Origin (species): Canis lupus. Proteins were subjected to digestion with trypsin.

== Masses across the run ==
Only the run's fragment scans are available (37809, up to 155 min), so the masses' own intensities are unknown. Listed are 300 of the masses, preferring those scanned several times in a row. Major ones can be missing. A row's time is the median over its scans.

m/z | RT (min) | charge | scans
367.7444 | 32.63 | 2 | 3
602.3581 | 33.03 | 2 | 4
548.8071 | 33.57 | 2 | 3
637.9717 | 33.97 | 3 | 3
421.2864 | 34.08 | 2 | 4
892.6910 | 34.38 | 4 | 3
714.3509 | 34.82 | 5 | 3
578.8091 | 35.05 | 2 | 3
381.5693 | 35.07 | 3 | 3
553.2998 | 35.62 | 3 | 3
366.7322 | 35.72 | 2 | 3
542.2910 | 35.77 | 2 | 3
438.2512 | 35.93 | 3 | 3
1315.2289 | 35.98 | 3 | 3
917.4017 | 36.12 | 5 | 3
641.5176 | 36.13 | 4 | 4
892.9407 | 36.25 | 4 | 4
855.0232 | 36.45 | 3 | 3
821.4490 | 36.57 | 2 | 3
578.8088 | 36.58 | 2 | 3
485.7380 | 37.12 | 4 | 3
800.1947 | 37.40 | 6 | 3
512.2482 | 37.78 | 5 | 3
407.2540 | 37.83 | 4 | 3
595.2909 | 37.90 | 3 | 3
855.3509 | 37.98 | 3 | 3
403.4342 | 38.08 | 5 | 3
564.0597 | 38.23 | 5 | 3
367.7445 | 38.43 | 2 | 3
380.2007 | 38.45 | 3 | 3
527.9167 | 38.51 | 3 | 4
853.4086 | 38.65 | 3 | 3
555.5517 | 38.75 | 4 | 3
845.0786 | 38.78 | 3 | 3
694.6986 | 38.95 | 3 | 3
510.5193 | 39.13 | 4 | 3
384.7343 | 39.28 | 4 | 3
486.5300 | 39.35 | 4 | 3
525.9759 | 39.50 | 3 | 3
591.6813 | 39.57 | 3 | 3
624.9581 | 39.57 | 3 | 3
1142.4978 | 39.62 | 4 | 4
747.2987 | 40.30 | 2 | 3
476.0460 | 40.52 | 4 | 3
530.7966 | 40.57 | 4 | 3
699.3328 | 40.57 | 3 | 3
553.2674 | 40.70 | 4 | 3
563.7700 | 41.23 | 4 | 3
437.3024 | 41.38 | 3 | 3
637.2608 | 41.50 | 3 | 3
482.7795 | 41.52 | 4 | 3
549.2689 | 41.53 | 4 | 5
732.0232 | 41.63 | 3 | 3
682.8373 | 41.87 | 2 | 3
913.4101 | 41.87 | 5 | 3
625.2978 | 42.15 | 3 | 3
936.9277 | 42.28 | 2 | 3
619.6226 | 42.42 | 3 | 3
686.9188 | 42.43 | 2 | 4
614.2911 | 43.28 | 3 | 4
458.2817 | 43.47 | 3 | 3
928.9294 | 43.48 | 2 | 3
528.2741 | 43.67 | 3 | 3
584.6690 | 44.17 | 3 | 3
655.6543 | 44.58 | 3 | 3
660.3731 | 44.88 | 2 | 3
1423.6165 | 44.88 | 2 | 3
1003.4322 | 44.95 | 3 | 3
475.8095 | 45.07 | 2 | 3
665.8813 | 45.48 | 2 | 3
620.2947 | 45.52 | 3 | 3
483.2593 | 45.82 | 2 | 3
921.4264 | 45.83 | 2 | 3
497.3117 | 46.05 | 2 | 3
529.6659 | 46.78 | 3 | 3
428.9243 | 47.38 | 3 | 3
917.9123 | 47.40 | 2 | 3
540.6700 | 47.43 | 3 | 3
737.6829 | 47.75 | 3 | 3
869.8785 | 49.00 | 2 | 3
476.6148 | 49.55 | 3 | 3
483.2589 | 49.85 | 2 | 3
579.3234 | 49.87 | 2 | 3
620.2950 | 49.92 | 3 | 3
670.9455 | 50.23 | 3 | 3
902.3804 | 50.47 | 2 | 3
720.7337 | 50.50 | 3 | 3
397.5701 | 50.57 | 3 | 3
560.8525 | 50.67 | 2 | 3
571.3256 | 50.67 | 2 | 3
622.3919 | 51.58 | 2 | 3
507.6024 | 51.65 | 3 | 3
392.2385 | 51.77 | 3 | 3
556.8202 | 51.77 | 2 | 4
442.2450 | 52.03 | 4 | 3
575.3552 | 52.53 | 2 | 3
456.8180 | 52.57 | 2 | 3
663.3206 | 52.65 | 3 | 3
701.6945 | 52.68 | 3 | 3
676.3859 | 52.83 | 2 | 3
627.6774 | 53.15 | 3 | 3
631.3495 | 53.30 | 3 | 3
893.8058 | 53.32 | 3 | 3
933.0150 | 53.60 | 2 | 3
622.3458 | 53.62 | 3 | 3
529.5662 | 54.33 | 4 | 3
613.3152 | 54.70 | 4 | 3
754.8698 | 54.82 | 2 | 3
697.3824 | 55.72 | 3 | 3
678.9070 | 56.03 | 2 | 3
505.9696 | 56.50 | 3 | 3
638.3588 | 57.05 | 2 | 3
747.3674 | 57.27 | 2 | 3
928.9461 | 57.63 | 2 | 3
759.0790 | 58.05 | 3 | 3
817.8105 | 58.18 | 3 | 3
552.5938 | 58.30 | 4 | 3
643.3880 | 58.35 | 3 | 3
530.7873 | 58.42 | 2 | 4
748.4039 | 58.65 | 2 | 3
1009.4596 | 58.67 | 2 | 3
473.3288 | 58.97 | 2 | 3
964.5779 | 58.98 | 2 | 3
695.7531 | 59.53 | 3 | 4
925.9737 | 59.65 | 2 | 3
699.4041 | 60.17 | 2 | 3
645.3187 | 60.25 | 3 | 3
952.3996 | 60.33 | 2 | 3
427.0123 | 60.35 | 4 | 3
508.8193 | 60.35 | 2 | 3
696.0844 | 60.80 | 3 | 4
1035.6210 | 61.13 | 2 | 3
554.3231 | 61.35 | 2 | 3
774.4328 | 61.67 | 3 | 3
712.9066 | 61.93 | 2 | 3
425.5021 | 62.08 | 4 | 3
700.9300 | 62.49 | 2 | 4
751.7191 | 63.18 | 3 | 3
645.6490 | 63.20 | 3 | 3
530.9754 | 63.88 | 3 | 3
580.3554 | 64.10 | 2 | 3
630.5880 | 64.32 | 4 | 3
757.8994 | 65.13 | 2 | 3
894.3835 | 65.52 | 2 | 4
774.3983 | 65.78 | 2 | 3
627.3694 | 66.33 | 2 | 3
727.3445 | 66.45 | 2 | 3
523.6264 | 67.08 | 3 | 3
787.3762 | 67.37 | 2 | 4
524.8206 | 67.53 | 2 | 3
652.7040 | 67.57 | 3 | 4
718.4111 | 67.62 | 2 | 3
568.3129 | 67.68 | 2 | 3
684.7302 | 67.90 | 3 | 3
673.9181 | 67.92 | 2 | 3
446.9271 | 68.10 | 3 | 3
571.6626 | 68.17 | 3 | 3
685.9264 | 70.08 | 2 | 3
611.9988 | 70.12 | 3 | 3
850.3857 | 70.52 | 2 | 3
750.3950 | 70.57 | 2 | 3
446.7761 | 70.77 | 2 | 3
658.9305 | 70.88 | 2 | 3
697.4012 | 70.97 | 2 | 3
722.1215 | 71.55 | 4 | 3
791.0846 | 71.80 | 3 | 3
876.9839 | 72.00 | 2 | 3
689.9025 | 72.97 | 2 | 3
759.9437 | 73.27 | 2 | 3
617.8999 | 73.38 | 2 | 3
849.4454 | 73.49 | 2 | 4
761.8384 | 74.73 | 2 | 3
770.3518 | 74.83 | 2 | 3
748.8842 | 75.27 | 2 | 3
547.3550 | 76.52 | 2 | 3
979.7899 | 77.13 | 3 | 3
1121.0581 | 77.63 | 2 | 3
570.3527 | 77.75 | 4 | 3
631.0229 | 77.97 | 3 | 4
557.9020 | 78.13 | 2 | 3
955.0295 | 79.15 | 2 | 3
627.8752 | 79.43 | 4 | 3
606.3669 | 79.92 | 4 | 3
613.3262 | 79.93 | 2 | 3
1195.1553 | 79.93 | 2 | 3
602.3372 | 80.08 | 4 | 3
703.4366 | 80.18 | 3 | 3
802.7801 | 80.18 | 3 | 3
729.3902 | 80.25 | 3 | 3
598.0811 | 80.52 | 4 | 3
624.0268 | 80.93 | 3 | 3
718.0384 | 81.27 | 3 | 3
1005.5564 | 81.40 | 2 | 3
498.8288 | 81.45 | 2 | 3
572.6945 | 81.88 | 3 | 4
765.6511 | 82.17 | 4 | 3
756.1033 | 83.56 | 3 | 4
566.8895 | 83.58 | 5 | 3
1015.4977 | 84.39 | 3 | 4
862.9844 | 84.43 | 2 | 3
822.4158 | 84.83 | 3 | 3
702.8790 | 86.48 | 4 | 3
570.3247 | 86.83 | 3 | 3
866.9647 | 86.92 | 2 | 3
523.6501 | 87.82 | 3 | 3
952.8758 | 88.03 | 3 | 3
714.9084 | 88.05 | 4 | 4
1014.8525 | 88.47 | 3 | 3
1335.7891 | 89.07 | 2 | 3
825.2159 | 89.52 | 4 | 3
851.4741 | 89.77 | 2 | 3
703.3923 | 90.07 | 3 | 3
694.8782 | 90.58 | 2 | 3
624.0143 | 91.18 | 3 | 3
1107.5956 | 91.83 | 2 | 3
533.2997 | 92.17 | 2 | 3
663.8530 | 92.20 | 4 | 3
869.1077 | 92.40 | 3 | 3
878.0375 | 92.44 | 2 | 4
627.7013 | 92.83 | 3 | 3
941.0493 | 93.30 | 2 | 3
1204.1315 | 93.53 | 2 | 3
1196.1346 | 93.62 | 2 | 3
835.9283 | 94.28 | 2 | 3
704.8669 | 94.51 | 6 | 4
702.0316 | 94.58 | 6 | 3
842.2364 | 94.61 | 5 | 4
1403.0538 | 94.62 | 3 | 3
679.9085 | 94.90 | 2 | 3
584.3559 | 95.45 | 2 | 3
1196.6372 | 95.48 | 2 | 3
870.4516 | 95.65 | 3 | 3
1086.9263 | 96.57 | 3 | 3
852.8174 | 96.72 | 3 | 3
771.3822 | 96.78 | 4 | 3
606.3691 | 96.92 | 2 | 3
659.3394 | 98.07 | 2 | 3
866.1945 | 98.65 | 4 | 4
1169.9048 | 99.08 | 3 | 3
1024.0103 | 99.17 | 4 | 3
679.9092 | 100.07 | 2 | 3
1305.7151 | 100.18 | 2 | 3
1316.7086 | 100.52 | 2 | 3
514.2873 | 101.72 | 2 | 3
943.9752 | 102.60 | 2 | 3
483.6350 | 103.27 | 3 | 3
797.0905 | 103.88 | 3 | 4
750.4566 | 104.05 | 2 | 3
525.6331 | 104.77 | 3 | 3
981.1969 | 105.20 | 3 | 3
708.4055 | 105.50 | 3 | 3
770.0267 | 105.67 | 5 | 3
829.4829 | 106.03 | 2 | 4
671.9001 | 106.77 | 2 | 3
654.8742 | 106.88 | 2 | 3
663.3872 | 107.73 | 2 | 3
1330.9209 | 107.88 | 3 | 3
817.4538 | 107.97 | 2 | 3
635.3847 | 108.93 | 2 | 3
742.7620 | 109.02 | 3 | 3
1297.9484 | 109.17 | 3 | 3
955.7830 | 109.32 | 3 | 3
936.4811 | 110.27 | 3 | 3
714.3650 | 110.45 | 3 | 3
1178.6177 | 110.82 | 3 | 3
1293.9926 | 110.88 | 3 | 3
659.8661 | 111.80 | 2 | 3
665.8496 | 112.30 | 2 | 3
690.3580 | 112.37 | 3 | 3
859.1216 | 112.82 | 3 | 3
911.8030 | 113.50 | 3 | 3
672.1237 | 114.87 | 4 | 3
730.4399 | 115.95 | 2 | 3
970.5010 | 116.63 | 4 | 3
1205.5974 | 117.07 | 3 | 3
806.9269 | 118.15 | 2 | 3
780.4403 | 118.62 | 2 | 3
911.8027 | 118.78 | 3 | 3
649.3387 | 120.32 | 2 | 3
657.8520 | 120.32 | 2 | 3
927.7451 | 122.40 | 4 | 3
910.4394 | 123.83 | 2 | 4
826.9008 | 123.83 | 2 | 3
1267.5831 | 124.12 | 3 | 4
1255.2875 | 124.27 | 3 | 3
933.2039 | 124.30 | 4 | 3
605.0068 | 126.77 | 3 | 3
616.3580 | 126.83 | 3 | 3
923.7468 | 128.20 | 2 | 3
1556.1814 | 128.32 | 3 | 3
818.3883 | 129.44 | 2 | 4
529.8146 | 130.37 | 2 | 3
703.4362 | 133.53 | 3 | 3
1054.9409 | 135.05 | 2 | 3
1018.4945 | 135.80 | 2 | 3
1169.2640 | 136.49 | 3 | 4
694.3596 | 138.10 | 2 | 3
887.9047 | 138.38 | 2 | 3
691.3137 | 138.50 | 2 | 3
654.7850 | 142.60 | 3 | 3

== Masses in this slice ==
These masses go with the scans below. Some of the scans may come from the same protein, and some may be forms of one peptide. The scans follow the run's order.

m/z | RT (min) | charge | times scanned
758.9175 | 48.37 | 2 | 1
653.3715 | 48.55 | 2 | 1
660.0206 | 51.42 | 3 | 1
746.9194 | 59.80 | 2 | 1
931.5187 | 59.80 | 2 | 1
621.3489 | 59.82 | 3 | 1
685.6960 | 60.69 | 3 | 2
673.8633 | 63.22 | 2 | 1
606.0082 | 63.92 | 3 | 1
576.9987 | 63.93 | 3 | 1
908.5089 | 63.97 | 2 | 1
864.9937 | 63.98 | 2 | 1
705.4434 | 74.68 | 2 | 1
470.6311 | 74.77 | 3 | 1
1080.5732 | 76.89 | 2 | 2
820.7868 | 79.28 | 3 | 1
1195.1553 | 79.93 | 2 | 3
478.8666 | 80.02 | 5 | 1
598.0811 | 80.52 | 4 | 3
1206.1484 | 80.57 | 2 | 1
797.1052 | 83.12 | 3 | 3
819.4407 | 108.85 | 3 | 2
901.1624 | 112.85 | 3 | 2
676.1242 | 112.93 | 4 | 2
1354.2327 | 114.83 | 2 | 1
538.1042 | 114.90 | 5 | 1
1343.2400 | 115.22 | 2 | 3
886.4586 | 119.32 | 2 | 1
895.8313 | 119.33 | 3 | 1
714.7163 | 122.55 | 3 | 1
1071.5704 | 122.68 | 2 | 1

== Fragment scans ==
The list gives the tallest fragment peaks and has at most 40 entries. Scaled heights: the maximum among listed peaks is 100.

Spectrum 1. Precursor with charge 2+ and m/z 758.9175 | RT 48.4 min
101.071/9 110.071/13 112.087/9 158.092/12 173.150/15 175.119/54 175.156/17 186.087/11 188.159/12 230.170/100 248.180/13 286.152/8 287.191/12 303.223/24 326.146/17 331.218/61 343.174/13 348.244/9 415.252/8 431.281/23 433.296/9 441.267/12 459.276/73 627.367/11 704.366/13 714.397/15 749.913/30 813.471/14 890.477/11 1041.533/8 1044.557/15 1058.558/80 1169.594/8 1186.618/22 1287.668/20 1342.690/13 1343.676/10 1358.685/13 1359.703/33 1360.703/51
Candidates, best first:
- [TMT6plex]-TQPASVSGSLGQR 0.99
Ions assigned:
y1: 175.119
y7: 704.366
y9: 890.477
y11: 1058.558
y12: 1186.618
b1: 331.218
b2: 459.276
b4: 627.367
b5: 714.397
b6: 813.471
b9: 1044.557
y1-NH3: 158.092
y2-NH3: 286.152
y3-NH3: 343.174
y11-NH3: 1041.533
y12-NH3: 1169.594
b2-H2O: 441.267
a1: 303.223
a2: 431.281
prec-H2O(2+): 749.913
int. GQ: 186.087
Q immonium: 101.071
R-NH3 immonium: 112.087
intact tag: 230.170

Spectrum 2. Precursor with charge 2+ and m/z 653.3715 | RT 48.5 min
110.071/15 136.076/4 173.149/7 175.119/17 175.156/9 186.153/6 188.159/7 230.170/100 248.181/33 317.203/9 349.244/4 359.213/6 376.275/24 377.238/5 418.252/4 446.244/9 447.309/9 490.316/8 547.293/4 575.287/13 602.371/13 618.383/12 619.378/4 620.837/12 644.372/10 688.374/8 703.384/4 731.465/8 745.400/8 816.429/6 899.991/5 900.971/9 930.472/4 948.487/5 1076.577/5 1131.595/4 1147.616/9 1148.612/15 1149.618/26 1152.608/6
Candidates, best first:
- [TMT6plex]-SEELGANK[TMT6plex] 0.99
Ions assigned:
y1: 376.275
y2: 490.316
y4: 618.383
y5: 731.465
b1: 317.203
b2: 446.244
b3: 575.287
b4: 688.374
b5: 745.400
b6: 816.429
b7: 930.472
a2: 418.252
a3: 547.293
prec-H2O(2+): 644.372
intact tag: 230.170

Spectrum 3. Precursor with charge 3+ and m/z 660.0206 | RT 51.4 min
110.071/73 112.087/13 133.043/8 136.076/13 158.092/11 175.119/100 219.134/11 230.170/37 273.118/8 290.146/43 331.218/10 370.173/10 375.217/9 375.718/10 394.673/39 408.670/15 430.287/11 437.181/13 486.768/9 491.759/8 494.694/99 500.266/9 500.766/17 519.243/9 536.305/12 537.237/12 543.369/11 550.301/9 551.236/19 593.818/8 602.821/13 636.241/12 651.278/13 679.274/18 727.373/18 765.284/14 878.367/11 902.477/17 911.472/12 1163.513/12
Candidates, best first:
- [TMT6plex]-TVIYSTNSRPSGVPDR 0.60
- [TMT6plex]-TLIYSSSNRPSGVPDR 0.30
More than one sequence is compatible with the scan.
Ions assigned (best match):
y1: 175.119
y2: 290.146
y7: 727.373
b1: 331.218
b2: 430.287
b3: 543.369
b15(2+): 902.477
y1-NH3: 158.092
y2-NH3: 273.118
y3-NH3: 370.173
R-NH3 immonium: 112.087
Y immonium: 136.076
intact tag: 230.170
Looks chimeric with: [TMT6plex]-EC[Carbamidomethyl]C[Carbamidomethyl]HGDLLEC[Carbamidomethyl]ADDR/3 at m/z 660.28, with b2 519.243, y5 636.241, b3 679.274, y6 765.284, y7 878.367

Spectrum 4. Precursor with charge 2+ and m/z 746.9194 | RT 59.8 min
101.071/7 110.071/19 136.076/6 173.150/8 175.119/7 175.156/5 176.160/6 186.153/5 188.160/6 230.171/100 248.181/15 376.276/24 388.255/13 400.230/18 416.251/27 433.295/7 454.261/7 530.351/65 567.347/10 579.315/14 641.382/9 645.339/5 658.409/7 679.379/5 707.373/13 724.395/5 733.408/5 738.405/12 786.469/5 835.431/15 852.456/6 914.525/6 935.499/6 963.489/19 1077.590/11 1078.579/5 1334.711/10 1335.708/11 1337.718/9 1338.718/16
Candidates, best first:
- [TMT6plex]-WYQQQPGK[TMT6plex] 0.99
Ions assigned:
y1: 376.276
y2: 433.295
y3: 530.351
y4: 658.409
y5: 786.469
y6: 914.525
y7: 1077.590
b1: 416.251
b2: 579.315
b3: 707.373
b4: 835.431
b5: 963.489
y4-NH3: 641.382
a1: 388.255
a3: 679.379
a5: 935.499
prec-NH3(2+): 738.405
Q immonium: 101.071
Y immonium: 136.076
intact tag: 230.171

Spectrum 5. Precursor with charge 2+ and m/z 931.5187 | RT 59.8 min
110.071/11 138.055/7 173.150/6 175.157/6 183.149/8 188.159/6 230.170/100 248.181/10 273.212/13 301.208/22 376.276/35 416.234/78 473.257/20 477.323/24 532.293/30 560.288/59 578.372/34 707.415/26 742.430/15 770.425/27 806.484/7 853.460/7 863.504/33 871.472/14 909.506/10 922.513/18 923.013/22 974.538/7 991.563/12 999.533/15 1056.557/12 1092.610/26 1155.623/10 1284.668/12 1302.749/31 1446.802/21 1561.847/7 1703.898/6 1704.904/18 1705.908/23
Candidates, best first:
- [TMT6plex]-ADGSPITQGVETTK[TMT6plex] 0.99
Ions assigned:
y1: 376.276
y2: 477.323
y3: 578.372
y4: 707.415
y5: 806.484
y6: 863.504
y7: 991.563
y8: 1092.610
y10: 1302.749
y12: 1446.802
b1: 301.208
b2: 416.234
b3: 473.257
b4: 560.288
b6: 770.425
b7: 871.472
b8: 999.533
b9: 1056.557
b10: 1155.623
b11: 1284.668
y7-NH3: 974.538
b7-H2O: 853.460
a1: 273.212
a4: 532.293
a6: 742.430
prec-H2O(2+): 922.513
prec-NH3(2+): 923.013
intact tag: 230.170

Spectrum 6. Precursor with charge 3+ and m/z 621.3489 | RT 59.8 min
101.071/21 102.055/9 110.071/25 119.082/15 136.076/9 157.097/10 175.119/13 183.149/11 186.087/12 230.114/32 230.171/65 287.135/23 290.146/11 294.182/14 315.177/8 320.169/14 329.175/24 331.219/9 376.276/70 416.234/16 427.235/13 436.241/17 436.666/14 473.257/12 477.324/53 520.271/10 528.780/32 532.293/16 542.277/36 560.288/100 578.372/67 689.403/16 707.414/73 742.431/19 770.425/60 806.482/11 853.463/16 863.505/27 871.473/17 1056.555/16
Same neutral mass as scan 5, in a different charge state and at about the same time. The peaks in common include that scan's b7, b9, y1, y2, y3, y4, y5 and y6.
Candidates, best first:
- [TMT6plex]-ADGSPITQGVETTK[TMT6plex] 0.99
Ions assigned:
y1: 376.276
y2: 477.324
y3: 578.372
y4: 707.414
y5: 806.482
y6: 863.505
b2: 416.234
b3: 473.257
b4: 560.288
b6: 770.425
b7: 871.473
b9: 1056.555
y4-H2O: 689.403
b4-H2O: 542.277
b7-H2O: 853.463
a4: 532.293
a6: 742.431
int. GV: 157.097
int. QG: 186.087
int. TQ: 230.114
int. TQG: 287.135
Q immonium: 101.071
E immonium: 102.055
intact tag: 230.171

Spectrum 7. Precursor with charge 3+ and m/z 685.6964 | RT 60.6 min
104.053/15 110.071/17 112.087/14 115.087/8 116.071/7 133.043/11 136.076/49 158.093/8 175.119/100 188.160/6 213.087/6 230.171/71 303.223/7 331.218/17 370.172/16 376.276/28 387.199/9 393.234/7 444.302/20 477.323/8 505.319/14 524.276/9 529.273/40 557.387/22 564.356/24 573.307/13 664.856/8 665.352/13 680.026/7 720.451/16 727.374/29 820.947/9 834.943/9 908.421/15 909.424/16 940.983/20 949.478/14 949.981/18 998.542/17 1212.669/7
Candidates, best first:
- [TMT6plex]-TIIYYDSSRPSGVPDR 0.99
Ions assigned:
y1: 175.119
y3: 387.199
y7: 727.374
y10(2+): 529.273
b1: 331.218
b2: 444.302
b3: 557.387
b4: 720.451
b6: 998.542
b9(2+): 664.856
b13(2+): 834.943
b15(2+): 940.983
y1-NH3: 158.093
y3-NH3: 370.172
a1: 303.223
prec-NH3(3+): 680.026
int. PD: 213.087
R-NH3 immonium: 112.087
Y immonium: 136.076
intact tag: 230.171

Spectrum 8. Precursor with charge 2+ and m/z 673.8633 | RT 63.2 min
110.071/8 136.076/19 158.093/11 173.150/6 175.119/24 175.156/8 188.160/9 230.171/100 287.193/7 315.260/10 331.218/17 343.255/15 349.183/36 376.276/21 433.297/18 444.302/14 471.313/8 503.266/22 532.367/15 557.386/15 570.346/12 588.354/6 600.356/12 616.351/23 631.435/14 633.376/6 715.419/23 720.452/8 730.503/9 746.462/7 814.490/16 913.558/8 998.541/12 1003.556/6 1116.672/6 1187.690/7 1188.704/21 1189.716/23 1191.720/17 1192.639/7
Compared with scan 7, this peptide measures about 708.36 Da lighter. Recurring here: scan 7's b1, b2, b3, b4, b6 and y1.
Candidates, best first:
- [TMT6plex]-TIIYYDSSR 0.99
Ions assigned:
y1: 175.119
y3: 349.183
b1: 331.218
b2: 444.302
b3: 557.386
b4: 720.452
b6: 998.541
y1-NH3: 158.093
Y immonium: 136.076
intact tag: 230.171

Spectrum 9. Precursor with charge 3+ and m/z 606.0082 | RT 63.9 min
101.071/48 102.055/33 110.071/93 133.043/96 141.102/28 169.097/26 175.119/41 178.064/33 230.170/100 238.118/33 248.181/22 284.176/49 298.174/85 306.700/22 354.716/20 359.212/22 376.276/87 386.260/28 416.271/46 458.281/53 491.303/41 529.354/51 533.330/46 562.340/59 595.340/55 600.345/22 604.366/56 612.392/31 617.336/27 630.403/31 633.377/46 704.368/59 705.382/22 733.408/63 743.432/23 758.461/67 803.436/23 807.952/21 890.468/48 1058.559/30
Against scan 1, the neutral mass is about 299.18 Da heavier. Shared peaks include that scan's y1, y7, y9 and y11. Shifted by that mass: that scan's b1 to 630.403 (b4 here), b2 to 758.461 (b5 here).
Candidates, best first:
- [TMT6plex]-SVLTQPASVSGSLGQR 0.99
Ions assigned:
y1: 175.119
y6: 617.336
y7: 704.368
y8: 803.436
y9: 890.468
y11: 1058.559
b2: 416.271
b3: 529.354
b4: 630.403
b5: 758.461
b4-H2O: 612.392
Q immonium: 101.071
intact tag: 230.170

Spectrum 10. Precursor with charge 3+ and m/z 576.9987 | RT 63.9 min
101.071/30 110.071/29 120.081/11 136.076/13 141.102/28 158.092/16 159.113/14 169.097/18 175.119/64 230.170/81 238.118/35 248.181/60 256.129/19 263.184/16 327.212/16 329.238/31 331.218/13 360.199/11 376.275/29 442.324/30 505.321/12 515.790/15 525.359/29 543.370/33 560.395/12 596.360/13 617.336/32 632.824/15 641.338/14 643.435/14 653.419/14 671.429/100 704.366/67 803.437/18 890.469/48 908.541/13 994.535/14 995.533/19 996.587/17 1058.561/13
Against scan 9, this peptide measures about 87.03 Da lighter. The peaks in common include that scan's y1, y6, y7, y8, y9 and y11. Moved by the same mass: scan 9's b2 to 329.238 (b1 here), b3 to 442.324 (b2 here), b4 to 543.370 (b3 here), b5 to 671.429 (b4 here).
Candidates, best first:
- [TMT6plex]-VLTQPASVSGSLGQR 0.99
Ions assigned:
y1: 175.119
y3: 360.199
y6: 617.336
y7: 704.366
y8: 803.437
y9: 890.469
y11: 1058.561
b1: 329.238
b2: 442.324
b3: 543.370
b4: 671.429
y1-NH3: 158.092
b3-H2O: 525.359
b4-H2O: 653.419
b7-H2O: 908.541
a4: 643.435
int. PA-CO: 141.102
int. PA: 169.097
int. PAS-H2O: 238.118
int. PAS: 256.129
Q immonium: 101.071
intact tag: 230.170

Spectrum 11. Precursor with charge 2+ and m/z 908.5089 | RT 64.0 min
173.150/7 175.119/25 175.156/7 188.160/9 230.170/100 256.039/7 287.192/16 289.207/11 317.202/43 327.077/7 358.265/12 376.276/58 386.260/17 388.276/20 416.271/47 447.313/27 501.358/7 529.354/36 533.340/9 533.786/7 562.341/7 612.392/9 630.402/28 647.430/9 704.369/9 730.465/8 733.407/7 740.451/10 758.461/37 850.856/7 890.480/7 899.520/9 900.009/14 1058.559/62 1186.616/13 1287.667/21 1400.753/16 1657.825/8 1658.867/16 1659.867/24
The same neutral mass as scan 9, in a different charge state and at about the same time. The peaks in common include that scan's b2, b3, b4, b5, y1, y7 and y11.
Candidates, best first:
- [TMT6plex]-SVLTQPASVSGSLGQR 0.99
Ions assigned:
y1: 175.119
y7: 704.369
y11: 1058.559
y12: 1186.616
y13: 1287.667
y14: 1400.753
b1: 317.202
b2: 416.271
b3: 529.354
b4: 630.402
b5: 758.461
b4-H2O: 612.392
b5-H2O: 740.451
a1: 289.207
a2: 388.276
a3: 501.358
a5: 730.465
intact tag: 230.170

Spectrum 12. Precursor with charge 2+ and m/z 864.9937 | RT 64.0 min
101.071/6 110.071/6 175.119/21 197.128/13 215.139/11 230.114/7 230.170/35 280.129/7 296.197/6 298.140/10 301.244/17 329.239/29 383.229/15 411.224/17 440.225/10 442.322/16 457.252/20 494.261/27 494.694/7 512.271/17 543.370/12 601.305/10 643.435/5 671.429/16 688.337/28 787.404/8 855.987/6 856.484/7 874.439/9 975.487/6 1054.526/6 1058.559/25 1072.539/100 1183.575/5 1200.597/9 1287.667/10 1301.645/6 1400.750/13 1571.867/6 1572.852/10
Same neutral mass as scan 10, at another charge and at about the same time. The peaks in common include that scan's b1, b2, b3, b4, y1 and y11.
Candidates, best first:
- [TMT6plex]-VLTQPASVSGSLGQR 0.85
Ions assigned:
y1: 175.119
y11: 1058.559
y13: 1287.667
y14: 1400.750
b1: 329.239
b2: 442.322
b3: 543.370
b4: 671.429
a1: 301.244
a4: 643.435
prec-H2O(2+): 855.987
prec-NH3(2+): 856.484
Q immonium: 101.071
intact tag: 230.170

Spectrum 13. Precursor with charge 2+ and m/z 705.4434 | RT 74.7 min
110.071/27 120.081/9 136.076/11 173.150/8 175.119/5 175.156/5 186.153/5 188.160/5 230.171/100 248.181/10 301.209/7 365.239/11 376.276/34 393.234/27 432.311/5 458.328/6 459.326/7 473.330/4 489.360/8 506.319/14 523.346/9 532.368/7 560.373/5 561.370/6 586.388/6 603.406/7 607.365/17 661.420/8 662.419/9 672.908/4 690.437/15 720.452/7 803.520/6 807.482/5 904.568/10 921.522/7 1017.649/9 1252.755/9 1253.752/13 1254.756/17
Candidates, best first:
- [TMT6plex]-YLTISNIK[TMT6plex] 0.99
Ions assigned:
y1: 376.276
y2: 489.360
y3: 603.406
y4: 690.437
y5: 803.520
y6: 904.568
y7: 1017.649
b1: 393.234
b2: 506.319
b3: 607.365
b4: 720.452
b5: 807.482
b6: 921.522
a1: 365.239
Y immonium: 136.076
intact tag: 230.171

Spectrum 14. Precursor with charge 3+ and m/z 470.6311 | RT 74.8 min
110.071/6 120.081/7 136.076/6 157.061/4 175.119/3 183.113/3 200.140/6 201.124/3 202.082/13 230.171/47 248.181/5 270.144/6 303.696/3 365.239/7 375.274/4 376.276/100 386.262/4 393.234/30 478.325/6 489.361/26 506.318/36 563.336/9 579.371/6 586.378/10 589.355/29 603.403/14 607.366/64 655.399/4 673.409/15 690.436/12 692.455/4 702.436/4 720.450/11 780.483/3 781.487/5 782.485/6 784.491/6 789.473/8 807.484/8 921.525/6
Same neutral mass as scan 13, at another charge and at about the same time. The peaks in common include that scan's b3, b4, b5, b6, y1, y2, y3 and y4.
Candidates, best first:
- [TMT6plex]-YLTISNIK[TMT6plex] 0.99
Ions assigned:
y1: 376.276
y2: 489.361
y3: 603.403
y4: 690.436
b1: 393.234
b2: 506.318
b3: 607.366
b4: 720.450
b5: 807.484
b6: 921.525
y3-NH3: 586.378
y4-NH3: 673.409
b3-H2O: 589.355
b4-H2O: 702.436
b5-H2O: 789.473
a1: 365.239
a2: 478.325
a3: 579.371
a4: 692.455
int. IS-H2O: 183.113
int. IS: 201.124
int. SN: 202.082
Y immonium: 136.076
intact tag: 230.171

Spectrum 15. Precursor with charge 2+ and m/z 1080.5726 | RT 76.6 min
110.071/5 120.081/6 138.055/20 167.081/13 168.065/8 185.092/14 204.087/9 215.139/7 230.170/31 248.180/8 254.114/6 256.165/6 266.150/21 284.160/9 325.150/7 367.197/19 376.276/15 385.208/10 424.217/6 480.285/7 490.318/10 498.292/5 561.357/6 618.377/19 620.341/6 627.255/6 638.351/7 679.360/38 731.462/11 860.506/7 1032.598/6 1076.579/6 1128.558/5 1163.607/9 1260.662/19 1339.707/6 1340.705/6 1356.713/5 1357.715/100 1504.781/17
Relative to scan 2, the neutral mass is about 854.40 Da heavier. The peaks in common include scan 2's y1, y2, y4 and y5.
Candidates, best first:
- ASPSVTLFPPSSEELGANK[TMT6plex] 0.99
Ions assigned:
y1: 376.276
y2: 490.318
y3: 561.357
y4: 618.377
y5: 731.462
y6: 860.506
y8: 1076.579
y9: 1163.607
y10: 1260.662
y11: 1357.715
y11(2+): 679.360
y12: 1504.781
y11-H2O: 1339.707
b4-H2O: 325.150
b5-H2O: 424.217
b7-H2O: 638.351
int. SP-H2O: 167.081
int. SP: 185.092
int. TL: 215.139
int. PSV-H2O: 266.150
int. PSV: 284.160
int. PSVT: 385.208
int. PSVTL: 498.292
F immonium: 120.081
intact tag: 230.170
y11-H2O+i: 1340.705

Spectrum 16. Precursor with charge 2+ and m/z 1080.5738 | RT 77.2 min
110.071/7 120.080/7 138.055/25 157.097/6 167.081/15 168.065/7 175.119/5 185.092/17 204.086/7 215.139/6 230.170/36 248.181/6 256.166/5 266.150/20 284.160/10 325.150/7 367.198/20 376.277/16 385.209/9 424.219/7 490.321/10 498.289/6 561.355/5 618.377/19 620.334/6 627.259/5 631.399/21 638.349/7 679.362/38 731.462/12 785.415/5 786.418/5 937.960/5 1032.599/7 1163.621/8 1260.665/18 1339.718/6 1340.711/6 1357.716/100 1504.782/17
The same precursor as scan 15. Recurring here: that scan's y3, y4, y5, y9, y10, y11, y11(2+) and y12.
Candidates, best first:
- ASPSVTLFPPSSEELGANK[TMT6plex] 0.99
Ions assigned:
y1: 376.277
y2: 490.321
y3: 561.355
y4: 618.377
y5: 731.462
y9: 1163.621
y10: 1260.665
y11: 1357.716
y11(2+): 679.362
y12: 1504.782
y11-H2O: 1339.718
b4-H2O: 325.150
b5-H2O: 424.219
b7-H2O: 638.349
b8-H2O: 785.415
int. SP-CO: 157.097
int. SP-H2O: 167.081
int. SP: 185.092
int. TL: 215.139
int. PSV-H2O: 266.150
int. PSV: 284.160
int. PSVT: 385.209
int. PSVTL: 498.289
int. PPSSEE: 627.259
F immonium: 120.080
intact tag: 230.170
b8-H2O+i: 786.418
y11-H2O+i: 1340.711

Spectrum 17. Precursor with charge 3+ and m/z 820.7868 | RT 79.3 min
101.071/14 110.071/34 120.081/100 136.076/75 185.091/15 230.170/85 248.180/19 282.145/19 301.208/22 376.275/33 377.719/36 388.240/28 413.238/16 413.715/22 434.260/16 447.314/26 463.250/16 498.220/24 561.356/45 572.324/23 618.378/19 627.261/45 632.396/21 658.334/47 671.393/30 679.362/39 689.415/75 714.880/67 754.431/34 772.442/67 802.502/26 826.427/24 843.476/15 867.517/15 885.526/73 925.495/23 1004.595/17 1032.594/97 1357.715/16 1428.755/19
Candidates, best first:
- [TMT6plex]-ASPSVTLFPPSSEELGANK[TMT6plex]A 0.99
Ions assigned:
y2: 447.314
y3: 561.356
y4: 632.396
y5: 689.415
y6: 802.502
y12: 1428.755
y12(2+): 714.880
b1: 301.208
b2: 388.240
b4: 572.324
b5: 671.393
b6: 772.442
b7: 885.526
b8: 1032.594
b6-H2O: 754.431
b7-H2O: 867.517
a8: 1004.595
int. SP: 185.091
int. PPS: 282.145
int. PPSSE: 498.220
int. PPSSEE: 627.261
F immonium: 120.081
intact tag: 230.170

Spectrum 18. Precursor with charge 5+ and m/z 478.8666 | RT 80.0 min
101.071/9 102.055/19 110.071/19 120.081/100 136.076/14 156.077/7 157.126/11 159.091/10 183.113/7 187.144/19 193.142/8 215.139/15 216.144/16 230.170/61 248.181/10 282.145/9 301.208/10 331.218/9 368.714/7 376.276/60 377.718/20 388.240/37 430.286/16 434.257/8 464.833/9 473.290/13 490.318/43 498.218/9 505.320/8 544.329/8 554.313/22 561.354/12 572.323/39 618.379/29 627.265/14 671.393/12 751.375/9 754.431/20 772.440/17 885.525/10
Candidates, best first:
- [TMT6plex]-ASPSVTLFPPSSEELGANK[TMT6plex] as its M+1 isotope 0.99
Ions assigned:
y1: 376.276
y2: 490.318
y3: 561.354
y4: 618.379
b1: 301.208
b2: 388.240
b4: 572.323
b5: 671.393
b6: 772.440
b7: 885.525
y2-NH3: 473.290
y3-NH3: 544.329
b4-H2O: 554.313
b6-H2O: 754.431
int. TL-CO: 187.144
int. TL: 215.139
int. PPS: 282.145
int. PPSSE: 498.218
int. PPSSEE: 627.265
E immonium: 102.055
F immonium: 120.081
intact tag: 230.170

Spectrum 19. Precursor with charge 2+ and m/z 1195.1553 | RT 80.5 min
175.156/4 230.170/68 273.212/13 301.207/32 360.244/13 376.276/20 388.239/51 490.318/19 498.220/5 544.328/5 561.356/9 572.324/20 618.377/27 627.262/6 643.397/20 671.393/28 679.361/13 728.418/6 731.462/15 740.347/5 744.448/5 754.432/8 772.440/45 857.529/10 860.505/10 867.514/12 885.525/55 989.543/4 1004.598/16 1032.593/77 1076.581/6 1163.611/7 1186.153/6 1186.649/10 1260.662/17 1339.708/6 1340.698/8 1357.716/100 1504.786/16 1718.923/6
Compared with scan 16, this peptide measures about 229.16 Da heavier. Recurring here: scan 16's y3, y4, y5, y9, y10, y11, y11(2+) and y12.
Candidates, best first:
- [TMT6plex]-ASPSVTLFPPSSEELGANK[TMT6plex] 0.99
Ions assigned:
y1: 376.276
y2: 490.318
y3: 561.356
y4: 618.377
y5: 731.462
y6: 860.505
y7: 989.543
y8: 1076.581
y9: 1163.611
y10: 1260.662
y11: 1357.716
y11(2+): 679.361
y12: 1504.786
y14: 1718.923
b1: 301.207
b2: 388.239
b4: 572.324
b5: 671.393
b6: 772.440
b7: 885.525
b8: 1032.593
y3-NH3: 544.328
y11-H2O: 1339.708
y11-NH3: 1340.698
b6-H2O: 754.432
b7-H2O: 867.514
a1: 273.212
a2: 360.244
a5: 643.397
a6: 744.448
a7: 857.529
a8: 1004.598
prec-H2O(2+): 1186.153
prec-NH3(2+): 1186.649
int. PPSSE: 498.220
int. PPSSEE: 627.262
intact tag: 230.170

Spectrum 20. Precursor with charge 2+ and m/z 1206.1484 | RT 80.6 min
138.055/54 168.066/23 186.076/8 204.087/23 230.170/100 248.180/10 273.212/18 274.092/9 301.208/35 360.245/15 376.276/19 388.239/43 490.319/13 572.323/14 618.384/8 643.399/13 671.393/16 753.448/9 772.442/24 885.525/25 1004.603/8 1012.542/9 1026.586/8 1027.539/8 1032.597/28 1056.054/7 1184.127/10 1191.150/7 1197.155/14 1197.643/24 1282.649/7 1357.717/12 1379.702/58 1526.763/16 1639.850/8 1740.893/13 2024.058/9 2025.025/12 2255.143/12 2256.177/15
Against scan 19, this peptide measures about 21.99 Da heavier. The peaks in common include that scan's b4, b5, b6, b7, b8, y1, y2 and y4. Moved by the same mass: scan 19's y10 to 1282.649, y11 to 1379.702, y12 to 1526.763, y14 to 1740.893.
Candidates, best first:
- [TMT6plex]-ASPSVTLFPPSSEELGANK[TMT6plex], carrying a sodium ion in place of a proton (+21.982 Da) at an undetermined site 0.90
Ions assigned:
y1: 376.276
y2: 490.319
y4: 618.384
y10: 1282.649
y11: 1379.702
y12: 1526.763
y13: 1639.850
y14: 1740.893
y17: 2024.058
y17(2+): 1012.542
y18(2+): 1056.054
b1: 301.208
b2: 388.239
b4: 572.323
b5: 671.393
b6: 772.442
b7: 885.525
b8: 1032.597
a1: 273.212
a2: 360.245
a5: 643.399
a8: 1004.603
prec-H2O(2+): 1197.155
prec-NH3(2+): 1197.643
intact tag: 230.170

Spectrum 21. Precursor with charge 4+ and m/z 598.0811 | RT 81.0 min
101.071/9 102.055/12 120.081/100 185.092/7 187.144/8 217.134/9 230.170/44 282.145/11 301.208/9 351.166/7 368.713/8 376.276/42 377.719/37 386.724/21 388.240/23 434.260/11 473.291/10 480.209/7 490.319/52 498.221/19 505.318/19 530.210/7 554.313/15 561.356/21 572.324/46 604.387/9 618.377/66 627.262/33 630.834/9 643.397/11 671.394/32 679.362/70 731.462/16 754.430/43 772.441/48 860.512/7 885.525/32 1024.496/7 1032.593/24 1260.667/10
The same neutral mass as scan 19, at another charge. Shared peaks include that scan's y1, y2, y3, y4, y5, y6, y10 and y11(2+).
Candidates, best first:
- [TMT6plex]-ASPSVTLFPPSSEELGANK[TMT6plex] 0.99
Ions assigned:
y1: 376.276
y2: 490.319
y3: 561.356
y4: 618.377
y5: 731.462
y6: 860.512
y10: 1260.667
y10(2+): 630.834
y11(2+): 679.362
b1: 301.208
b2: 388.240
b4: 572.324
b5: 671.394
b6: 772.441
b7: 885.525
b8: 1032.593
y2-NH3: 473.291
b4-H2O: 554.313
b6-H2O: 754.430
a5: 643.397
int. SP: 185.092
int. PPS: 282.145
int. PPSSE: 498.221
int. PSSEE: 530.210
int. PPSSEE: 627.262
E immonium: 102.055
F immonium: 120.081
intact tag: 230.170

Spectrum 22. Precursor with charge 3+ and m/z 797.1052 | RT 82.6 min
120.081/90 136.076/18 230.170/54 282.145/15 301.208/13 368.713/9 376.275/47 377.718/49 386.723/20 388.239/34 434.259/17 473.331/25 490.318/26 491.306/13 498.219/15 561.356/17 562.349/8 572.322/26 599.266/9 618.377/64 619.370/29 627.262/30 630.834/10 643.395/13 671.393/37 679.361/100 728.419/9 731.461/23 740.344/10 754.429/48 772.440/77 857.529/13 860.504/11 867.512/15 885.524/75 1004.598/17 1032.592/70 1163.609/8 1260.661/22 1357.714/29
Same neutral mass as scan 21, at another charge, but 2 min later. The peaks in common include scan 21's y2, y3, y4, y5, y6, y10, y10(2+) and y11(2+).
Candidates, best first:
- [TMT6plex]-ASPSVTLFPPSSEELGANK[TMT6plex] 0.99
Ions assigned:
y1: 376.275
y2: 490.318
y3: 561.356
y4: 618.377
y5: 731.461
y6: 860.504
y9: 1163.609
y10: 1260.661
y10(2+): 630.834
y11: 1357.714
y11(2+): 679.361
b1: 301.208
b2: 388.239
b4: 572.322
b5: 671.393
b6: 772.440
b7: 885.524
b8: 1032.592
b6-H2O: 754.429
b7-H2O: 867.512
a5: 643.395
a7: 857.529
a8: 1004.598
int. PPS: 282.145
int. PPSSE: 498.219
int. PPSSEE: 627.262
F immonium: 120.081
intact tag: 230.170

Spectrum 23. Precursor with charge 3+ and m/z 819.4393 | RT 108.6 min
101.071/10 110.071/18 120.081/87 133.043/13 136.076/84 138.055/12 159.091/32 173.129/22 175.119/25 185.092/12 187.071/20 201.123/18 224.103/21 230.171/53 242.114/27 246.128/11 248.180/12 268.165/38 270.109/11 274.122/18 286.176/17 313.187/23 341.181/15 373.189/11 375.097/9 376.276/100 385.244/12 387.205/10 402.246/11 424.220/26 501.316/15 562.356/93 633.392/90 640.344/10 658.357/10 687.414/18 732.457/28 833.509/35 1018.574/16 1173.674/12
Candidates, best first:
- ATLVC[Carbamidomethyl]LISDFYPSGVTVAWK[TMT6plex] 0.90
Ions assigned:
y1: 376.276
y2: 562.356
y3: 633.392
y4: 732.457
y5: 833.509
y9: 1173.674
b3: 286.176
b4: 385.244
b6: 658.357
b3-H2O: 268.165
b6-H2O: 640.344
int. IS-CO: 173.129
int. PS: 185.092
int. IS: 201.123
int. PSG-H2O: 224.103
int. PSG: 242.114
int. C[Carbamidomethyl]L-CO: 246.128
int. C[Carbamidomethyl]L: 274.122
int. PSGV: 341.181
int. LVC[Carbamidomethyl]: 373.189
int. C[Carbamidomethyl]LI: 387.205
F immonium: 120.081
C(cam) immonium: 133.043
Y immonium: 136.076
W immonium: 159.091
intact tag: 230.171

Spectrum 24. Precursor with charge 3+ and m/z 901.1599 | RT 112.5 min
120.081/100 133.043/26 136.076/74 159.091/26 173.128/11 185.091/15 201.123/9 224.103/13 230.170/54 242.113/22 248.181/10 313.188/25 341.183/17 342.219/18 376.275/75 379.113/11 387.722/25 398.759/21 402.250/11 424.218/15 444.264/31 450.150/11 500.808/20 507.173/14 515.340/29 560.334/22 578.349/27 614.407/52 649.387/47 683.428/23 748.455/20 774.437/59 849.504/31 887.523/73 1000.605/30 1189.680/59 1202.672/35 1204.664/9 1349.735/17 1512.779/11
Candidates, best first:
- [TMT6plex]-ATLVC[Carbamidomethyl]LISDFYPSGVTVAW[Oxidation]K[TMT6plex] 0.90
Ions assigned:
y1: 376.275
y2: 578.349
y3: 649.387
y4: 748.455
y5: 849.504
y9: 1189.680
b2: 402.250
b3: 515.340
b4: 614.407
b5: 774.437
b6: 887.523
b7: 1000.605
b9: 1202.672
b10: 1349.735
int. IS-CO: 173.128
int. PS: 185.091
int. IS: 201.123
int. PSG-H2O: 224.103
int. PSG: 242.113
int. PSGV: 341.183
F immonium: 120.081
C(cam) immonium: 133.043
Y immonium: 136.076
W immonium: 159.091
intact tag: 230.170

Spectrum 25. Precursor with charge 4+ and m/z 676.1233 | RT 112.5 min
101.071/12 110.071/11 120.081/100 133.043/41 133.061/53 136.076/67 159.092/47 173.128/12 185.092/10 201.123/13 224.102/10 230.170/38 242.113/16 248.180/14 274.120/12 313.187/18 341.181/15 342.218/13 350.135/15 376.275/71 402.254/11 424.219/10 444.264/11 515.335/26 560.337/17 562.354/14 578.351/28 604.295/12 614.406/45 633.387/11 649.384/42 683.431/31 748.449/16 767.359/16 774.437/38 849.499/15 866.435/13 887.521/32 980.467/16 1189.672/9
Same neutral mass as scan 24, at another charge and at about the same time. The peaks in common include that scan's b5, b6, y1, y2, y3, y4, y5 and y9.
Candidates, best first:
- [TMT6plex]-ATLVC[Carbamidomethyl]LISDFYPSGVTVAW[Oxidation]K[TMT6plex] 0.75
Ions assigned:
y1: 376.275
y2: 578.351
y3: 649.384
y4: 748.449
y5: 849.499
y9: 1189.672
b2: 402.254
b3: 515.335
b4: 614.406
b5: 774.437
b6: 887.521
y2-H2O: 560.337
int. IS-CO: 173.128
int. PS: 185.092
int. IS: 201.123
int. PSG-H2O: 224.102
int. PSG: 242.113
int. C[Carbamidomethyl]L: 274.120
int. PSGV: 341.181
int. SDF: 350.135
F immonium: 120.081
C(cam) immonium: 133.043
Y immonium: 136.076
W immonium: 159.092
intact tag: 230.170

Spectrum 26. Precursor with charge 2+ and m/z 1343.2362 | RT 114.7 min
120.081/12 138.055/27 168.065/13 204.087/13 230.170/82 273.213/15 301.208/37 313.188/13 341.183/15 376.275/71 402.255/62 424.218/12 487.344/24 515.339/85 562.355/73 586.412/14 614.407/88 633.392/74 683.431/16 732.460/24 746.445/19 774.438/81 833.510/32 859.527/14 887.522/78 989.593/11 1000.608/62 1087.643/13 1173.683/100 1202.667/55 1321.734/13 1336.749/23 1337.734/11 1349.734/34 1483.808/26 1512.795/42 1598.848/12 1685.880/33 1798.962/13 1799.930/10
Relative to scan 23, this peptide measures about 229.16 Da heavier. Recurring here: that scan's y1, y2, y3, y4, y5 and y9. Shifted by that mass: that scan's b3 to 515.339, b4 to 614.407, b6 to 887.522.
Candidates, best first:
- [TMT6plex]-ATLVC[Carbamidomethyl]LISDFYPSGVTVAWK[TMT6plex] 0.99
Ions assigned:
y1: 376.275
y2: 562.355
y3: 633.392
y4: 732.460
y5: 833.510
y7: 989.593
y9: 1173.683
y10: 1336.749
y11: 1483.808
y12: 1598.848
y13: 1685.880
y14: 1798.962
b1: 301.208
b2: 402.255
b3: 515.339
b4: 614.407
b5: 774.438
b6: 887.522
b7: 1000.608
b8: 1087.643
b9: 1202.667
b10: 1349.734
b11: 1512.795
a1: 273.213
a3: 487.344
a4: 586.412
a5: 746.445
a6: 859.527
a10: 1321.734
int. PSGV: 341.183
F immonium: 120.081
intact tag: 230.170

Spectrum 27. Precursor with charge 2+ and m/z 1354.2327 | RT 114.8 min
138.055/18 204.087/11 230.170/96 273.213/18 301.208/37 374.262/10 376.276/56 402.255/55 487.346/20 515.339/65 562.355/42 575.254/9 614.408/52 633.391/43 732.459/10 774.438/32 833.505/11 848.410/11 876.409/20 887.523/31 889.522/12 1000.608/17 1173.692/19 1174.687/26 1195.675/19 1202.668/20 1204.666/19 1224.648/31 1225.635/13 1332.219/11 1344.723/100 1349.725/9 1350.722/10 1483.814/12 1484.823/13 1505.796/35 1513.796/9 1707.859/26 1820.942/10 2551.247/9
Against scan 26, this peptide measures about 21.99 Da heavier. Recurring here: that scan's b7, y1, y2, y3, y4, y5, y9 and y11. Moved by the same mass: scan 26's b9 to 1224.648, y13 to 1707.859, y14 to 1820.942.
Candidates, best first:
- [TMT6plex]-ATLVC[Carbamidomethyl]LISDFYPSGVTVAWK[TMT6plex] plus a sodium ion in place of a proton (+21.982 Da), site not determined 0.90
Ions assigned:
y1: 376.276
y2: 562.355
y3: 633.391
y4: 732.459
y5: 833.505
y9: 1173.692
y11: 1483.814
y13: 1707.859
y14: 1820.942
b1: 301.208
b2: 402.255
b3: 515.339
b4: 614.408
b5: 774.438
b6: 887.523
b7: 1000.608
b9: 1224.648
a1: 273.213
a2: 374.262
a3: 487.346
intact tag: 230.170
y9+i: 1174.687
y11+i: 1484.823

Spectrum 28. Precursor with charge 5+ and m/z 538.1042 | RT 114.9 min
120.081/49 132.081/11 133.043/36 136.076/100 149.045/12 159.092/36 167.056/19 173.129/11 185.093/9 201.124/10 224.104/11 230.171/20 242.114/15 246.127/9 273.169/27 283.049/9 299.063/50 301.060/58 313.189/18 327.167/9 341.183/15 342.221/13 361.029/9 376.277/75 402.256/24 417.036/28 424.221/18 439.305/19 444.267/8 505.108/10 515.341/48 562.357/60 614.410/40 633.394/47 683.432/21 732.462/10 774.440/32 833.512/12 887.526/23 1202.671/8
Candidates, best first:
- [TMT6plex]-ATLVC[Carbamidomethyl]LISDFYPSGVTVAWK[TMT6plex] as its M+1 isotope 0.99
Ions assigned:
y1: 376.277
y2: 562.357
y3: 633.394
y4: 732.462
y5: 833.512
b2: 402.256
b3: 515.341
b4: 614.410
b5: 774.440
b6: 887.526
b9: 1202.671
y2-NH3(2+): 273.169
int. IS-CO: 173.129
int. PS: 185.093
int. IS: 201.124
int. PSG-H2O: 224.104
int. PSG: 242.114
int. PSGV: 341.183
F immonium: 120.081
C(cam) immonium: 133.043
Y immonium: 136.076
W immonium: 159.092
intact tag: 230.171

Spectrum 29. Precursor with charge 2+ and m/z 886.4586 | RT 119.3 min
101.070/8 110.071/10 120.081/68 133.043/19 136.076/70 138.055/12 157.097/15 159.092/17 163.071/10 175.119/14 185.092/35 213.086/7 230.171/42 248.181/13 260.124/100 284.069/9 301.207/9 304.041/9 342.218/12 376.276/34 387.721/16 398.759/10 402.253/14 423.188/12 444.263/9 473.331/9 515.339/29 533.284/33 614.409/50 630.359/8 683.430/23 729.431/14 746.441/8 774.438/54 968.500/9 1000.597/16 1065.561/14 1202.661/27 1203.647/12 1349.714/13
Against scan 26, the neutral mass is about 913.56 Da lighter. The peaks in common include scan 26's b1, b2, b3, b4, b5, b7 and b9. Moved by the same mass: scan 26's y9 to 260.124 (y3 here), y10 to 423.188 (y4 here).
Candidates, best first:
- [TMT6plex]-ATLVC[Carbamidomethyl]LISDFYPSG 0.99
Ions assigned:
y2: 163.071
y3: 260.124
y4: 423.188
b1: 301.207
b2: 402.253
b3: 515.339
b4: 614.409
b5: 774.438
b7: 1000.597
b9: 1202.661
a5: 746.441
int. PS-CO: 157.097
int. PS: 185.092
F immonium: 120.081
C(cam) immonium: 133.043
Y immonium: 136.076
intact tag: 230.171

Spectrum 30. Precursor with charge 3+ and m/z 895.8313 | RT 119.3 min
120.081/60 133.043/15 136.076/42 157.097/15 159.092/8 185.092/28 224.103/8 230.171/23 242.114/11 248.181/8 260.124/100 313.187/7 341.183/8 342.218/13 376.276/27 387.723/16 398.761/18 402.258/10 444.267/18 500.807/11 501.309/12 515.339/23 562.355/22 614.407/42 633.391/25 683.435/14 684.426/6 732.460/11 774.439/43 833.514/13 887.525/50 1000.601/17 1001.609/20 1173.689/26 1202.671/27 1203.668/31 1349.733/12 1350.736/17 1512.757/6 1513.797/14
Same neutral mass as scan 26, at another charge, but 5 min later. Shared peaks include scan 26's b9, b10, y1, y2, y3, y4, y5 and y9.
Candidates, best first:
- [TMT6plex]-ATLVC[Carbamidomethyl]LISDFYPSGVTVAWK[TMT6plex] 0.99
Ions assigned:
y1: 376.276
y2: 562.355
y3: 633.391
y4: 732.460
y5: 833.514
y9: 1173.689
b2: 402.258
b3: 515.339
b4: 614.407
b5: 774.439
b6: 887.525
b7: 1000.601
b9: 1202.671
b10: 1349.733
int. GV: 157.097
int. PS: 185.092
int. PSG-H2O: 224.103
int. PSG: 242.114
int. PSGV: 341.183
F immonium: 120.081
C(cam) immonium: 133.043
Y immonium: 136.076
W immonium: 159.092
intact tag: 230.171
b7+i: 1001.609
b9+i: 1203.668
b10+i: 1350.736

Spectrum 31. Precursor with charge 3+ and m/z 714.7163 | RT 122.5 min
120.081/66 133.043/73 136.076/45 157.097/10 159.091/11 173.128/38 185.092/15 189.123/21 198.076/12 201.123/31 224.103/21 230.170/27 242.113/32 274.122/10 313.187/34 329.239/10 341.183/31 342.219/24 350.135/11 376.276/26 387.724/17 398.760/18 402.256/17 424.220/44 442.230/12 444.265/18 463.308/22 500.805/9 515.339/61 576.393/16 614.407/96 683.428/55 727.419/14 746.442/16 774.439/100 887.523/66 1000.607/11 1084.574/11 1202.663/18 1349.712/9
Relative to scan 29, this peptide measures about 370.22 Da heavier. Recurring here: scan 29's b2, b3, b4, b5, b7 and b9.
Candidates, best first:
- [TMT6plex]-ATLVC[Carbamidomethyl]LISDFYPSGVTVA 0.99
Ions assigned:
y2: 189.123
b2: 402.256
b3: 515.339
b4: 614.407
b5: 774.439
b6: 887.523
b7: 1000.607
b9: 1202.663
a5: 746.442
int. GV: 157.097
int. IS-CO: 173.128
int. PS: 185.092
int. IS: 201.123
int. PSG-H2O: 224.103
int. PSG: 242.113
int. C[Carbamidomethyl]L: 274.122
int. PSGV: 341.183
int. SDF: 350.135
int. PSGVT: 442.230
F immonium: 120.081
C(cam) immonium: 133.043
Y immonium: 136.076
intact tag: 230.170

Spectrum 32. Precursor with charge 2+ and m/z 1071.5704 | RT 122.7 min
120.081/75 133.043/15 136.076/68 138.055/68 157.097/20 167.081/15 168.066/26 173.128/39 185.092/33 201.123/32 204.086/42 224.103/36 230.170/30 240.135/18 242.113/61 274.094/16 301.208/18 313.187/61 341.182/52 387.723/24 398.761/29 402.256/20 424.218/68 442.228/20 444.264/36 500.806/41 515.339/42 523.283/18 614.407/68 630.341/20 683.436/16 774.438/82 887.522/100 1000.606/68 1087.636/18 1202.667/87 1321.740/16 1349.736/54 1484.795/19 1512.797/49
The same neutral mass as scan 31, at another charge and at about the same time. The peaks in common include scan 31's b2, b3, b4, b5, b6, b7 and b9.
Candidates, best first:
- [TMT6plex]-ATLVC[Carbamidomethyl]LISDFYPSGVTVA 0.99
Ions assigned:
y7: 630.341
b1: 301.208
b2: 402.256
b3: 515.339
b4: 614.407
b5: 774.438
b6: 887.522
b7: 1000.606
b8: 1087.636
b9: 1202.667
b10: 1349.736
b11: 1512.797
a10: 1321.740
a11: 1484.795
int. GV: 157.097
int. PS-H2O: 167.081
int. IS-CO: 173.128
int. PS: 185.092
int. IS: 201.123
int. PSG-H2O: 224.103
int. PSG: 242.113
int. PSGV: 341.182
int. PSGVT: 442.228
F immonium: 120.081
C(cam) immonium: 133.043
Y immonium: 136.076
intact tag: 230.170

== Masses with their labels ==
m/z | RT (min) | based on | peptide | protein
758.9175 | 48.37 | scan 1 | [TMT6plex]-TQPASVSGSLGQR | Ig-like domain-containing protein (A0A8C0P0U2)
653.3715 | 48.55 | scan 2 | [TMT6plex]-SEELGANK[TMT6plex] | Ig-like domain-containing protein (A0A8C0P0U2)
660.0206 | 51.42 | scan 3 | [TMT6plex]-TVIYSTNSRPSGVPDR (uncertain) | a variant or close relative of Ig-like domain-containing protein (A0A8C0P0U2), if the peptide is right
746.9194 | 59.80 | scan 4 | [TMT6plex]-WYQQQPGK[TMT6plex] | a variant or close relative of Ig-like domain-containing protein (A0A8C0P0U2)
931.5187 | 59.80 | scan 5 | [TMT6plex]-ADGSPITQGVETTK[TMT6plex] | a variant or close relative of Ig-like domain-containing protein (A0A8C0P0U2)
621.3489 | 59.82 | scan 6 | [TMT6plex]-ADGSPITQGVETTK[TMT6plex] | a variant or close relative of Ig-like domain-containing protein (A0A8C0P0U2)
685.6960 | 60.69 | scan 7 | [TMT6plex]-TIIYYDSSRPSGVPDR | a variant or close relative of Ig-like domain-containing protein (A0A8C0P0U2)
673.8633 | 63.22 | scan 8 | [TMT6plex]-TIIYYDSSR | a variant or close relative of Ig-like domain-containing protein (A0A8C0P0U2)
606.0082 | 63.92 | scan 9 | [TMT6plex]-SVLTQPASVSGSLGQR | Ig-like domain-containing protein (A0A8C0P0U2)
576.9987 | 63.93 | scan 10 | [TMT6plex]-VLTQPASVSGSLGQR | Ig-like domain-containing protein (A0A8C0P0U2)
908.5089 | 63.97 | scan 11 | [TMT6plex]-SVLTQPASVSGSLGQR | Ig-like domain-containing protein (A0A8C0P0U2)
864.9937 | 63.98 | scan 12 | [TMT6plex]-VLTQPASVSGSLGQR | Ig-like domain-containing protein (A0A8C0P0U2)
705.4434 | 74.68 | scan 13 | [TMT6plex]-YLTISNIK[TMT6plex] | a variant or close relative of Ig-like domain-containing protein (A0A8C0P0U2)
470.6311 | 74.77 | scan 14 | [TMT6plex]-YLTISNIK[TMT6plex] | a variant or close relative of Ig-like domain-containing protein (A0A8C0P0U2)
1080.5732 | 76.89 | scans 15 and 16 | ASPSVTLFPPSSEELGANK[TMT6plex] | Ig-like domain-containing protein (A0A8C0P0U2)
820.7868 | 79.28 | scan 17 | [TMT6plex]-ASPSVTLFPPSSEELGANK[TMT6plex]A | Ig-like domain-containing protein (A0A8C0P0U2)
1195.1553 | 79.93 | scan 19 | [TMT6plex]-ASPSVTLFPPSSEELGANK[TMT6plex] | Ig-like domain-containing protein (A0A8C0P0U2)
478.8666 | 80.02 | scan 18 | [TMT6plex]-ASPSVTLFPPSSEELGANK[TMT6plex] as its M+1 isotope | Ig-like domain-containing protein (A0A8C0P0U2)
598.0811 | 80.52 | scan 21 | [TMT6plex]-ASPSVTLFPPSSEELGANK[TMT6plex] | Ig-like domain-containing protein (A0A8C0P0U2)
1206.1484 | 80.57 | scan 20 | [TMT6plex]-ASPSVTLFPPSSEELGANK[TMT6plex] + a sodium ion in place of a proton (+21.982 Da) (site open) | Ig-like domain-containing protein (A0A8C0P0U2)
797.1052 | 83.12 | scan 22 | [TMT6plex]-ASPSVTLFPPSSEELGANK[TMT6plex] | Ig-like domain-containing protein (A0A8C0P0U2)
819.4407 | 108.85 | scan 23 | ATLVC[Carbamidomethyl]LISDFYPSGVTVAWK[TMT6plex] | Ig-like domain-containing protein (A0A8C0P0U2)
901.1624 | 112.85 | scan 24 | [TMT6plex]-ATLVC[Carbamidomethyl]LISDFYPSGVTVAW[Oxidation]K[TMT6plex] | Ig-like domain-containing protein (A0A8C0P0U2)
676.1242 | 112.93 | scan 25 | [TMT6plex]-ATLVC[Carbamidomethyl]LISDFYPSGVTVAW[Oxidation]K[TMT6plex] (uncertain) | Ig-like domain-containing protein (A0A8C0P0U2), if the peptide is right
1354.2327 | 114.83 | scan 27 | [TMT6plex]-ATLVC[Carbamidomethyl]LISDFYPSGVTVAWK[TMT6plex] with a sodium ion in place of a proton (+21.982 Da) (unlocalised) | Ig-like domain-containing protein (A0A8C0P0U2)
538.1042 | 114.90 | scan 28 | [TMT6plex]-ATLVC[Carbamidomethyl]LISDFYPSGVTVAWK[TMT6plex] as its M+1 isotope | Ig-like domain-containing protein (A0A8C0P0U2)
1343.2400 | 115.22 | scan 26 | [TMT6plex]-ATLVC[Carbamidomethyl]LISDFYPSGVTVAWK[TMT6plex] | Ig-like domain-containing protein (A0A8C0P0U2)
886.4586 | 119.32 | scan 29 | [TMT6plex]-ATLVC[Carbamidomethyl]LISDFYPSG | Ig-like domain-containing protein (A0A8C0P0U2)
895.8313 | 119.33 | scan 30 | [TMT6plex]-ATLVC[Carbamidomethyl]LISDFYPSGVTVAWK[TMT6plex] | Ig-like domain-containing protein (A0A8C0P0U2)
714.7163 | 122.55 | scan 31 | [TMT6plex]-ATLVC[Carbamidomethyl]LISDFYPSGVTVA | Ig-like domain-containing protein (A0A8C0P0U2)
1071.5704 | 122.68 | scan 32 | [TMT6plex]-ATLVC[Carbamidomethyl]LISDFYPSGVTVA | Ig-like domain-containing protein (A0A8C0P0U2)

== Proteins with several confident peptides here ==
- Scans 1, 2, 4, 5, 6, 7, 8, 9, 10, 11, 12, 13, 14, 15, 16, 17, 18, 19, 20, 21, 22, 23, 24, 26, 27, 28, 29, 30, 31 and 32: 14 peptides of Ig-like domain-containing protein (A0A8C0P0U2) or of its close relatives. Scans 3 and 25 may belong here too.